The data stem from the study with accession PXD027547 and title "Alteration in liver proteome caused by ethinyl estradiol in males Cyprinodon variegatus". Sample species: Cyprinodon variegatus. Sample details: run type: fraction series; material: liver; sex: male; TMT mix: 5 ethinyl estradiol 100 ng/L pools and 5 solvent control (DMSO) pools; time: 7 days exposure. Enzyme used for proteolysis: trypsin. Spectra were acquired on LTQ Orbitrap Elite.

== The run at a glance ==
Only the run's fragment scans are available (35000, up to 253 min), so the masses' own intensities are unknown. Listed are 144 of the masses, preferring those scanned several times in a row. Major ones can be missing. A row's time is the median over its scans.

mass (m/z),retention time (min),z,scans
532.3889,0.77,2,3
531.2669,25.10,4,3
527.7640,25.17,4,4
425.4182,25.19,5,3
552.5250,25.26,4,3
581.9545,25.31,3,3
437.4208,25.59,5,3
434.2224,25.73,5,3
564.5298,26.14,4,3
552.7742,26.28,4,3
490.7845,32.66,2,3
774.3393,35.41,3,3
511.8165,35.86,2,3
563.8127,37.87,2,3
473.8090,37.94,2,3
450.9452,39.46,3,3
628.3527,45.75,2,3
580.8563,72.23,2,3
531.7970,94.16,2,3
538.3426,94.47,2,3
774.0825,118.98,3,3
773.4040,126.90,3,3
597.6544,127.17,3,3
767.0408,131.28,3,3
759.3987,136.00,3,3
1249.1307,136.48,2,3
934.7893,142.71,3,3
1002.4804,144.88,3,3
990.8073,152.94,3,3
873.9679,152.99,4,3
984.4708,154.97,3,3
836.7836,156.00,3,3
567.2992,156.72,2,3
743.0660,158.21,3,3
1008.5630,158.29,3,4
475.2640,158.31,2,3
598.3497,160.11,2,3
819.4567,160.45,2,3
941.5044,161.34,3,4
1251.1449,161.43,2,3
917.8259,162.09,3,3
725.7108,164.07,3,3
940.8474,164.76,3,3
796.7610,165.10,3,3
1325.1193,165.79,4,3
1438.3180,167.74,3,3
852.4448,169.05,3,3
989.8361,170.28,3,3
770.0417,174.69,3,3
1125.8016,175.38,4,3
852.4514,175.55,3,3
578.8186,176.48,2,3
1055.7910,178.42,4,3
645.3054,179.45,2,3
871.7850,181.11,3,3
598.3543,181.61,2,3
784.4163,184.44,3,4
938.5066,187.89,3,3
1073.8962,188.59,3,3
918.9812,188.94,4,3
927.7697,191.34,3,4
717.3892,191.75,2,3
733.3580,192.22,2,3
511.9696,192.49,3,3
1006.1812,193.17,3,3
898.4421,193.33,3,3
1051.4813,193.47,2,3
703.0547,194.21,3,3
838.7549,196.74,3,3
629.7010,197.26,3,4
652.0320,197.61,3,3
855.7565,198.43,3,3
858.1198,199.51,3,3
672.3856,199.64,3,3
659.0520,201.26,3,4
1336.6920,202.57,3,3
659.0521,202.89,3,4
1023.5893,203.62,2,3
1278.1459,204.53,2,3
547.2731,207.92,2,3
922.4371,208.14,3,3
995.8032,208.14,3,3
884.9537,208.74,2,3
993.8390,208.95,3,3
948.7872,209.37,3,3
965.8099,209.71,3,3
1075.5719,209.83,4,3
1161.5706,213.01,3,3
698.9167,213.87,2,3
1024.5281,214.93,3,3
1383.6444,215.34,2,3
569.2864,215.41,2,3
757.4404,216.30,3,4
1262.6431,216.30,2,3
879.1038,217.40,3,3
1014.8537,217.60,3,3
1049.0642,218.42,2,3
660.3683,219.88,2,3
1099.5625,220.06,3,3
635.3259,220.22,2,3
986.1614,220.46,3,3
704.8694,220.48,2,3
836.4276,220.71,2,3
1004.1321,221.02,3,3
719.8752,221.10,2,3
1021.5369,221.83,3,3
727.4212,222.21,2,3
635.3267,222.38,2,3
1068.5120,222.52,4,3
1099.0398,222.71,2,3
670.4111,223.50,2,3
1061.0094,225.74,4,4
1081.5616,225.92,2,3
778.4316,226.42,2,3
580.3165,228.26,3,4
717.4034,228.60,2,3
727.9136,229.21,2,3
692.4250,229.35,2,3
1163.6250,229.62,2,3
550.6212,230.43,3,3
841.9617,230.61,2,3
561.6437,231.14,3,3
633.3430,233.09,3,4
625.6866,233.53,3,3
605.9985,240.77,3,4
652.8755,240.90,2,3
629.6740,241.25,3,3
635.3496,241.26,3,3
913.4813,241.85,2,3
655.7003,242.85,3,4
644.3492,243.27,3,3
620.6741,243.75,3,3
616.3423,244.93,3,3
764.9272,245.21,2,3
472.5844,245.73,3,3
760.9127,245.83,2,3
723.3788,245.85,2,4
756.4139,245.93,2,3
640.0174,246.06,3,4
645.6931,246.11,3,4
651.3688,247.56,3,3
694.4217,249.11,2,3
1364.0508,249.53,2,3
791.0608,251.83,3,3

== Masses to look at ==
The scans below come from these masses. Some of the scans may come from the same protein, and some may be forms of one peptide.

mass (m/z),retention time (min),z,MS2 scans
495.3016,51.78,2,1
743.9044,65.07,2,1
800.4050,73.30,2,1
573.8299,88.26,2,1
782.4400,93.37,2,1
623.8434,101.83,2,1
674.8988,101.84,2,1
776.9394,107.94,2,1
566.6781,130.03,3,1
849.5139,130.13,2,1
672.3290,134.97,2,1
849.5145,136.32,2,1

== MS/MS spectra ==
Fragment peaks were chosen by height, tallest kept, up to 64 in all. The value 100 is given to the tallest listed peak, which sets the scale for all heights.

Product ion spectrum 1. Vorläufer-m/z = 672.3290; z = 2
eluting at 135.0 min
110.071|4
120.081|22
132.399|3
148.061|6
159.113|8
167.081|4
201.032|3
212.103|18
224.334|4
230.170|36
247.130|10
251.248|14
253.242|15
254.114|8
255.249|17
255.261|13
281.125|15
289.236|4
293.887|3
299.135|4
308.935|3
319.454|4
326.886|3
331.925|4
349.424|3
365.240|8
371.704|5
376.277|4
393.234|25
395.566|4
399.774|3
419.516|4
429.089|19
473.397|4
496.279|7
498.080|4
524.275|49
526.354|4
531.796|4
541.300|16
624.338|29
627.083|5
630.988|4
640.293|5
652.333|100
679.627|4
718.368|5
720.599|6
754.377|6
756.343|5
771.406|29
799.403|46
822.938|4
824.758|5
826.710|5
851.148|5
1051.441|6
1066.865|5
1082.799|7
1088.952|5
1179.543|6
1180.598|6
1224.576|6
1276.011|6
Labelled peaks:
- 652.333: b3
- 524.275: b2
- 799.403: b4
- 230.170: cleaved tag
- 771.406: a4
- 624.338: a3
- 393.234: b1
- 120.081: immonium F
- 212.103: int(PN)
- 281.125: int(PNS-H2O)
- 247.130: y2
- 365.240: a1
- 496.279: a2
- 148.061: y1
- 299.135: int(PNS)
Best match: [TMT6plex]-YMQFPNSVE
Certainty: near certain
Other candidates: none
Protein: 15-hydroxyprostaglandin dehydrogenase [NAD(+)] (A0A3Q2EKM4)

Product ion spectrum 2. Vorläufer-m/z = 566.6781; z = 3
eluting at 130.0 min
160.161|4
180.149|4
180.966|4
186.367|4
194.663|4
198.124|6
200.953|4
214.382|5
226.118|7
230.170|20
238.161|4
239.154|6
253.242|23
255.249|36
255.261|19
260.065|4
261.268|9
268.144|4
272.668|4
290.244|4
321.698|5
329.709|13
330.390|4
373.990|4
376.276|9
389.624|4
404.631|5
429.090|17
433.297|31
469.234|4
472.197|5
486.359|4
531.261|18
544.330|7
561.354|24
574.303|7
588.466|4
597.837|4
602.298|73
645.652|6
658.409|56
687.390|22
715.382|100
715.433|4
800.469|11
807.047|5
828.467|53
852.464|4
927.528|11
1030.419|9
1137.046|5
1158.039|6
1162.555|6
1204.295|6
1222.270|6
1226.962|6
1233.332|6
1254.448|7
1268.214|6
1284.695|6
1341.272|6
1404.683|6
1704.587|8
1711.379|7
Labelled peaks:
- 715.382: b5
- 602.298: b4
- 658.409: y4
- 828.467: b6
- 433.297: y2
- 561.354: y3
- 687.390: a5
- 230.170: cleaved tag
- 531.261: b3
- 329.709: y4^2
- 800.469: a6
- 927.528: b7
- 376.276: y1
- 544.330: y3-NH3
- 226.118: int(PQ)
- 574.303: a4
- 198.124: int(PQ-CO)
- 272.668: y3-NH3^2
Best match: [TMT6plex]-N[Deamidated]GEALLVLPQGK[TMT6plex]
Certainty: very likely
Other candidates: none
Protein: 15-hydroxyprostaglandin dehydrogenase [NAD(+)] (A0A3Q2EKM4)

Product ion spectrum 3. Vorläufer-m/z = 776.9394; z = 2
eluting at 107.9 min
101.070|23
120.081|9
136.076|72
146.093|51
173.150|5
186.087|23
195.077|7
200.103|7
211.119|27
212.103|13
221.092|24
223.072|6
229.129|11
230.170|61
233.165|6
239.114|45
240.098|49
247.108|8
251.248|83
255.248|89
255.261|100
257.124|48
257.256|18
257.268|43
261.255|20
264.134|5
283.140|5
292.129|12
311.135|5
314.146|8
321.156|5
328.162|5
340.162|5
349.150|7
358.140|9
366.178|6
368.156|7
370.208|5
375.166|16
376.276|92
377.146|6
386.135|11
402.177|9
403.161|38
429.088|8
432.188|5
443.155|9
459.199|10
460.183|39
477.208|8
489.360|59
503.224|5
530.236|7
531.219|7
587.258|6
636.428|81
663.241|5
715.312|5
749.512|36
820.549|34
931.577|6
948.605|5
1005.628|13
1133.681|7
Labelled peaks:
- 376.276: y1
- 636.428: y3
- 136.076: immonium Y
- 230.170: cleaved tag
- 489.360: y2
- 240.098: b2-NH3
- 257.124: b2
- 239.114: b2-H2O
- 460.183: b4-NH3
- 403.161: b3-NH3
- 749.512: y4
- 820.549: y5
- 221.092: int(YG)
- 101.070: a1
- 186.087: int(GQ)
- 1005.628: y7
- 292.129: int(QY)
- 229.129: a2
- 459.199: b4-H2O
- 120.081: immonium F
- 402.177: b3-H2O
- 477.208: b4
- 314.146: int(GAGQ)
- 531.219: b5-NH3
- 530.236: b5-H2O
- 1133.681: y9
- 349.150: int(QYG)
- 200.103: int(QA)
- 931.577: y6-NH3
- 587.258: b6-H2O
- 264.134: int(QY-CO)
- 328.162: int(AGQA)
- 948.605: y6
- 715.312: b7-H2O
- 370.208: int(GQAL)
Best match: QQYGAGQALFIK[TMT6plex]
Certainty: near certain
Other candidates: none
Protein: 15-hydroxyprostaglandin dehydrogenase [NAD(+)] (A0A3Q2EKM4)

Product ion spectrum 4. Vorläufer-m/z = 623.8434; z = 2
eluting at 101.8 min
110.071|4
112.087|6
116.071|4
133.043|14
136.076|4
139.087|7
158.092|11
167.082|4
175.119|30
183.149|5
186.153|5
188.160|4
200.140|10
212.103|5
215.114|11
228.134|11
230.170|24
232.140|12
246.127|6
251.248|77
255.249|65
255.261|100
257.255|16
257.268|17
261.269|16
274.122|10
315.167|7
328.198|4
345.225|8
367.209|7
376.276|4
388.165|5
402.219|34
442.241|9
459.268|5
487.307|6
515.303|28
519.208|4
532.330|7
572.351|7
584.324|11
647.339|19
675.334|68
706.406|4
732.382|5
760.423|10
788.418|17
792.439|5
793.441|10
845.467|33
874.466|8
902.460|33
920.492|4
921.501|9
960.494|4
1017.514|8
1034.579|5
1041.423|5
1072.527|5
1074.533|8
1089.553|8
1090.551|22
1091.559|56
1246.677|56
Labelled peaks:
- 675.334: b4
- 1246.677: precursor
- 402.219: b2
- 902.460: b6
- 845.467: y7
- 175.119: y1
- 515.303: b3
- 230.170: cleaved tag
- 647.339: a4
- 788.418: b5
- 133.043: immonium C(cam)
- 232.140: y2
- 158.092: y1-NH3
- 215.114: y2-NH3
- 760.423: a5
- 442.241: y4-NH3
- 874.466: a6
- 345.225: y3
- 572.351: y5
- 487.307: a3
- 112.087: immonium R-NH3
- 388.165: int(C[Carbamidomethyl]IN)
- 459.268: y4
- 732.382: y6
- 960.494: y8
- 328.198: y3-NH3
Best match: [TMT6plex]-GDLC[Carbamidomethyl]INIGR
Certainty: near certain
Other candidates: none
Protein: Nucleoside diphosphate kinase B (A0A3Q2D2V3)

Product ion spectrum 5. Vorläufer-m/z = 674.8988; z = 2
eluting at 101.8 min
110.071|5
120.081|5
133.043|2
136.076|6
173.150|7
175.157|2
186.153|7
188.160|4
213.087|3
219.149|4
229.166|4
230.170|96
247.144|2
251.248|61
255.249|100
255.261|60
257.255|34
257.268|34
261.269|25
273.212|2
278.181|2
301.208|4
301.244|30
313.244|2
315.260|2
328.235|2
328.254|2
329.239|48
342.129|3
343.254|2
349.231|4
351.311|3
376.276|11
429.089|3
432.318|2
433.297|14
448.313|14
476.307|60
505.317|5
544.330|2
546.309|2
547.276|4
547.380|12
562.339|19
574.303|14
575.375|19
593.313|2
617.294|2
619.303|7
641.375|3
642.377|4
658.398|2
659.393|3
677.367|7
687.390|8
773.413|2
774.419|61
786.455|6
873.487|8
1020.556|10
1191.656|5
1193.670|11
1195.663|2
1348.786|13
Labelled peaks:
- 230.170: cleaved tag
- 774.419: y5
- 476.307: b2
- 329.239: b1
- 301.244: a1
- 575.375: b3
- 562.339: y3
- 433.297: y2
- 448.313: a2
- 1348.786: precursor
- 547.380: a3
- 376.276: y1
- 1020.556: y7
- 873.487: y6
- 677.367: y4
- 120.081: immonium F
- 342.129: int(PDE)
- 544.330: y3-H2O
Best match: [TMT6plex]-VFVPDEGK[TMT6plex]
Certainty: near certain
Other candidates: none
Protein: NADH dehydrogenase [ubiquinone] 1 subunit C2 (A0A3Q2ECA6)

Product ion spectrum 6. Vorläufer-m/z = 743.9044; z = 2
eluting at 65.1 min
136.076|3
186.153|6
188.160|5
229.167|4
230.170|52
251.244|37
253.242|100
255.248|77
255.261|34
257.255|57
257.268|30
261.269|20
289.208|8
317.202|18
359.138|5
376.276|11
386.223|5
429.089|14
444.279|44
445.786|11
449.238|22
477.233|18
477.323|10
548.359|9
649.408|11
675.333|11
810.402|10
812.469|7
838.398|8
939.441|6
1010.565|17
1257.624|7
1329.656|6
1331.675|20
Labelled peaks:
- 230.170: cleaved tag
- 449.238: a2
- 317.202: b1
- 477.233: b2
- 1010.565: y7
- 675.333: b4
- 649.408: y4
- 376.276: y1
- 477.323: y2
- 810.402: a5
- 548.359: y3
- 838.398: b5
- 289.208: a1
- 812.469: y5
- 939.441: b6
- 359.138: int(C[Carbamidomethyl]PT)
- 136.076: immonium Y
Best match: [TMT6plex]-SC[Carbamidomethyl]PTYTATK[TMT6plex]
Certainty: near certain
Other candidates: none
Protein: 15-hydroxyprostaglandin dehydrogenase [NAD(+)] (A0A3Q2EKM4)

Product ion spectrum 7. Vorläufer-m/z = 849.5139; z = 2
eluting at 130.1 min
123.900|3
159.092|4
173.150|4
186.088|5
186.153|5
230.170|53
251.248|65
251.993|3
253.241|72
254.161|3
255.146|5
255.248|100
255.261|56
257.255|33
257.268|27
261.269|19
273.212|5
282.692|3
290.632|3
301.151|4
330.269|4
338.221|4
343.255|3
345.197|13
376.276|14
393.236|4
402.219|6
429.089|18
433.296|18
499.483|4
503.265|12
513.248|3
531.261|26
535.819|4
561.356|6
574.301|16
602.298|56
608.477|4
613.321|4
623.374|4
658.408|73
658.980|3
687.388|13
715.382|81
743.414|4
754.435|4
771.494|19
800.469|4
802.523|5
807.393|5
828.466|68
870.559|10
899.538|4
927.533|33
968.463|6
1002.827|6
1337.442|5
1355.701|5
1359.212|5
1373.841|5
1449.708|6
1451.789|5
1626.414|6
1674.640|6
Same neutral mass as scan 2, in a different charge state and at about the same time. Shared peaks include scan 2's b4, b5, b6, b7, y1, y2, y3 and y4.
Labelled peaks:
- 715.382: b5
- 658.408: y4
- 828.466: b6
- 602.298: b4
- 230.170: cleaved tag
- 927.533: b7
- 531.261: b3
- 771.494: y5
- 433.296: y2
- 574.301: a4
- 376.276: y1
- 345.197: b1
- 687.388: a5
- 503.265: a3
- 870.559: y6
- 402.219: b2
- 561.356: y3
- 186.088: int(QG)
- 800.469: a6
- 899.538: a7
- 513.248: b3-H2O
Best match: [TMT6plex]-N[Deamidated]GEALLVLPQGK[TMT6plex]
Certainty: near certain
Other candidates: none
Protein: 15-hydroxyprostaglandin dehydrogenase [NAD(+)] (A0A3Q2EKM4)

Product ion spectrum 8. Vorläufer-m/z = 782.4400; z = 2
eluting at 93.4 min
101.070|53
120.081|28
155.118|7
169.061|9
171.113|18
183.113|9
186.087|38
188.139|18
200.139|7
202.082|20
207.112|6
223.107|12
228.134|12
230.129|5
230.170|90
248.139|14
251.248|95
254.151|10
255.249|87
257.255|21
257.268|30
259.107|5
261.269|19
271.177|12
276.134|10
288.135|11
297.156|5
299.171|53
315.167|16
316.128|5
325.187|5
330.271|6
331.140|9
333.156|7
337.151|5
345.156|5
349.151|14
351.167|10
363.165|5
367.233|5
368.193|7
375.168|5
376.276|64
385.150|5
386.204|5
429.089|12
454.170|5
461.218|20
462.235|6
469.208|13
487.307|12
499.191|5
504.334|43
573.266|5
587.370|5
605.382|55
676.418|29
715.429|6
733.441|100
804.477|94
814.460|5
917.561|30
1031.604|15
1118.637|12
Labelled peaks:
- 733.441: y5
- 804.477: y6
- 230.170: cleaved tag
- 376.276: y1
- 605.382: y3
- 299.171: b3
- 101.070: immonium Q
- 504.334: y2
- 186.087: int(GQ)
- 917.561: y7
- 676.418: y4
- 120.081: immonium F
- 202.082: int(SN)
- 171.113: b2
- 315.167: int(SNL)
- 1031.604: y8
- 349.151: int(FSN)
- 248.139: int(QF-CO)
- 487.307: y2-NH3
- 1118.637: y9
- 228.134: int(NL)
- 271.177: a3
- 276.134: int(QF)
- 331.140: int(FSN-H2O)
- 200.139: int(NL-CO)
- 333.156: int(GQF)
- 715.429: y5-H2O
- 462.235: int(FSNL)
- 345.156: int(QFS-H2O)
- 363.165: int(QFS)
- 297.156: int(SNL-H2O)
- 386.204: int(SNLA)
- 587.370: y3-H2O
Best match: LGQFSNLAGATQK[TMT6plex]
Certainty: near certain
Other candidates: none
Protein: 15-hydroxyprostaglandin dehydrogenase [NAD(+)] (A0A3Q2EKM4)

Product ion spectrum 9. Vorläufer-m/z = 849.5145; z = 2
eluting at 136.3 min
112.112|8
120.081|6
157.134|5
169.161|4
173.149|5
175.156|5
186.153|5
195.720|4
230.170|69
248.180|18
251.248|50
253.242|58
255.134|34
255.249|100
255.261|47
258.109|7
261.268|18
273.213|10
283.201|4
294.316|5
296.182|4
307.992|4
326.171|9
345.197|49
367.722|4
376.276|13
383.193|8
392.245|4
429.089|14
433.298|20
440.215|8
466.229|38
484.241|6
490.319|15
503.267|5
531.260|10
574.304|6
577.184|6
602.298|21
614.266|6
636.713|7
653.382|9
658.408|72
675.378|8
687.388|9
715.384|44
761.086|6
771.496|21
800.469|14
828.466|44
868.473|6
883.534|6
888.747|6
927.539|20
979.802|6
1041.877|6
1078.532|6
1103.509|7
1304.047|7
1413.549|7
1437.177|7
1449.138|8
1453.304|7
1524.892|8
Same precursor as scan 7, but 6 min later. Shared peaks include that scan's b4, b5, b6, b7, y1, y2, y4 and y5.
Labelled peaks:
- 658.408: y4
- 230.170: cleaved tag
- 345.197: b1
- 715.384: b5
- 828.466: b6
- 771.496: y5
- 602.298: b4
- 433.298: y2
- 927.539: b7
- 800.469: a6
- 376.276: y1
- 531.260: b3
- 687.388: a5
- 258.109: int(GEA)
- 574.304: a4
- 503.267: a3
Best match: [TMT6plex]-N[Deamidated]GEALLVLPQGK[TMT6plex]
Certainty: near certain
Other candidates: none
Protein: 15-hydroxyprostaglandin dehydrogenase [NAD(+)] (A0A3Q2EKM4)

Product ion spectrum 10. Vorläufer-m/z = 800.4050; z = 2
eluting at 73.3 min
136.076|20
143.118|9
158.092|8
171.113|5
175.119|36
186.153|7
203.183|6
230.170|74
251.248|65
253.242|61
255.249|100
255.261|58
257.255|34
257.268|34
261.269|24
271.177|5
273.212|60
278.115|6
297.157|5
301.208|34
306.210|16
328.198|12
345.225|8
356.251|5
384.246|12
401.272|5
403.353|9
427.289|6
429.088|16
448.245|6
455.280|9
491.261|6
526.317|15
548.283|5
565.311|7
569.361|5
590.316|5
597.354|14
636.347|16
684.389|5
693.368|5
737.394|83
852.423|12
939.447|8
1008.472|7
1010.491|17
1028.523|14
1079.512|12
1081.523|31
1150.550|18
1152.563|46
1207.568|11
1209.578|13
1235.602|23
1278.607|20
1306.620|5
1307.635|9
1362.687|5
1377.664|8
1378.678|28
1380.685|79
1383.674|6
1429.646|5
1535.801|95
Labelled peaks:
- 737.394: y7
- 230.170: cleaved tag
- 273.212: a1
- 1152.563: y12
- 175.119: y1
- 301.208: b1
- 1081.523: y11
- 1235.602: y13-CH4SO
- 136.076: immonium Y
- 1010.491: y10
- 636.347: y6
- 526.317: b4-CH4SO
- 597.354: b5-CH4SO
- 1028.523: b10-CH4SO
- 852.423: y8
- 328.198: y3-NH3
- 384.246: b2-CH4SO
- 455.280: b3-CH4SO
- 939.447: y9
- 158.092: y1-NH3
- 345.225: y3
- 565.311: y5
- 448.245: b2
- 278.115: int(GYG)
- 491.261: y4-NH3
- 548.283: y5-NH3
- 590.316: b4
- 684.389: b6-CH4SO
- 271.177: y2-NH3
Best match: [TMT6plex]-AM[Oxidation]AAASDTAGYGIR
Certainty: near certain
Other candidates: none
Protein: 15-hydroxyprostaglandin dehydrogenase [NAD(+)] (A0A3Q2EKM4)

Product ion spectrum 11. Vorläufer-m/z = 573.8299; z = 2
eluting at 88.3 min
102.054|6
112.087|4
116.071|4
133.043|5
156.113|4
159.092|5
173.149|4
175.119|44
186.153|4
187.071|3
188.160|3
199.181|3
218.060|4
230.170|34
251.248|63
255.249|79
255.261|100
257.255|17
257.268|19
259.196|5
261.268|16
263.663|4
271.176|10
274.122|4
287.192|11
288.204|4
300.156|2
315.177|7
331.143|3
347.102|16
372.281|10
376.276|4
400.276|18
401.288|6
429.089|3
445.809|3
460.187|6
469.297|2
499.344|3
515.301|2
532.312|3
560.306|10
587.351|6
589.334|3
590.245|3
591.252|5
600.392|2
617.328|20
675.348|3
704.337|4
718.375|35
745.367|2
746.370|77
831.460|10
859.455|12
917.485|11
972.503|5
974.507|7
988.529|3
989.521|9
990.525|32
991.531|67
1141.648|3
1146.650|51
Labelled peaks:
- 746.370: b5
- 1146.650: precursor
- 175.119: y1
- 718.375: a5
- 230.170: cleaved tag
- 617.328: b4
- 400.276: b2
- 347.102: int(C[Carbamidomethyl]GE)
- 859.455: b6
- 287.192: b1
- 372.281: a2
- 271.176: y2-NH3
- 560.306: b3
- 831.460: a6
- 587.351: y5
- 102.054: immonium E
- 460.187: int(LC[Carbamidomethyl]GE)
- 401.288: y3
- 133.043: immonium C(cam)
- 259.196: a1
- 288.204: y2
- 112.087: immonium R-NH3
- 589.334: a4
- 532.312: a3
- 331.143: int(LC[Carbamidomethyl]G)
- 300.156: int(GEI)
Best match: [TMT6plex]-GLC[Carbamidomethyl]GEIIR
Certainty: very likely
Other candidates: none
Protein: Nucleoside diphosphate kinase B (A0A3Q2D2V3)

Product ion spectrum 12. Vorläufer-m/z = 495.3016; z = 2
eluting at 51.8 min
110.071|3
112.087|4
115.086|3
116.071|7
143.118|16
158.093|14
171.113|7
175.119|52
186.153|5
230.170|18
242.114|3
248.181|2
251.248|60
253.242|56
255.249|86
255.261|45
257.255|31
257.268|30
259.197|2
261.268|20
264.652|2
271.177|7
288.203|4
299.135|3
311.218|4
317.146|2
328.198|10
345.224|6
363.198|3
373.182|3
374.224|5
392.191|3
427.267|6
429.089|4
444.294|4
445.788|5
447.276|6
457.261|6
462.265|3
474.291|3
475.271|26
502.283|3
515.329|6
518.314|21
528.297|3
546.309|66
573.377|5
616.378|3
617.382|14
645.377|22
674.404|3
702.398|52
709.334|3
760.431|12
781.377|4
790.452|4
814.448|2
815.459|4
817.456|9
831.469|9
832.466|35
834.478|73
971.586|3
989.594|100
Labelled peaks:
- 989.594: precursor
- 546.309: b4
- 175.119: y1
- 702.398: b6
- 475.271: b3
- 645.377: b5
- 518.314: a4
- 230.170: cleaved tag
- 158.093: y1-NH3
- 617.382: a5
- 328.198: y3-NH3
- 271.177: y2-NH3
- 515.329: y5
- 345.224: y3
- 447.276: a3
- 457.261: b3-H2O
- 427.267: y4-NH3
- 374.224: b2
- 444.294: y4
- 112.087: immonium R-NH3
- 288.203: y2
- 616.378: y6
- 674.404: a6
- 528.297: b4-H2O
- 259.197: a1
Best match: [TMT6plex]-GSTAVGIR
Certainty: near certain
Other candidates: none
Protein: Proteasome subunit alpha type (A0A3Q2DKQ1)

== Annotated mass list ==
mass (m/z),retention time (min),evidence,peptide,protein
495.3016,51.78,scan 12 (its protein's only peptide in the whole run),[TMT6plex]-GSTAVGIR,Proteasome subunit alpha type (A0A3Q2DKQ1) (rests on one peptide)
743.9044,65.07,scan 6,[TMT6plex]-SC[Carbamidomethyl]PTYTATK[TMT6plex],15-hydroxyprostaglandin dehydrogenase [NAD(+)] (A0A3Q2EKM4)
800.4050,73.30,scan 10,[TMT6plex]-AM[Oxidation]AAASDTAGYGIR,15-hydroxyprostaglandin dehydrogenase [NAD(+)] (A0A3Q2EKM4)
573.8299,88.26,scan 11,[TMT6plex]-GLC[Carbamidomethyl]GEIIR,Nucleoside diphosphate kinase B (A0A3Q2D2V3)
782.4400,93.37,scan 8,LGQFSNLAGATQK[TMT6plex],15-hydroxyprostaglandin dehydrogenase [NAD(+)] (A0A3Q2EKM4)
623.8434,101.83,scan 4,[TMT6plex]-GDLC[Carbamidomethyl]INIGR,Nucleoside diphosphate kinase B (A0A3Q2D2V3)
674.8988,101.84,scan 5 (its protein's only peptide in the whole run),[TMT6plex]-VFVPDEGK[TMT6plex],NADH dehydrogenase [ubiquinone] 1 subunit C2 (A0A3Q2ECA6) (rests on one peptide)
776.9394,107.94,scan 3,QQYGAGQALFIK[TMT6plex],15-hydroxyprostaglandin dehydrogenase [NAD(+)] (A0A3Q2EKM4)
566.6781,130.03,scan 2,[TMT6plex]-N[Deamidated]GEALLVLPQGK[TMT6plex],15-hydroxyprostaglandin dehydrogenase [NAD(+)] (A0A3Q2EKM4)
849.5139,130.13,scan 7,[TMT6plex]-N[Deamidated]GEALLVLPQGK[TMT6plex],15-hydroxyprostaglandin dehydrogenase [NAD(+)] (A0A3Q2EKM4)
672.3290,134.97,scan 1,[TMT6plex]-YMQFPNSVE,15-hydroxyprostaglandin dehydrogenase [NAD(+)] (A0A3Q2EKM4)
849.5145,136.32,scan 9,[TMT6plex]-N[Deamidated]GEALLVLPQGK[TMT6plex],15-hydroxyprostaglandin dehydrogenase [NAD(+)] (A0A3Q2EKM4)

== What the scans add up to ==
- Scans 1, 2, 3, 6, 7, 8, 9 and 10: 6 peptides of 15-hydroxyprostaglandin dehydrogenase [NAD(+)] (A0A3Q2EKM4). These scans cover residues 51-62, 147-155, 164-177, 198-210, 237-248 and 250-258 of its 258 residues.
- Scans 4 and 11: 2 peptides of Nucleoside diphosphate kinase B (A0A3Q2D2V3). These scans cover residues 20-27 and 107-115 of its 153 residues.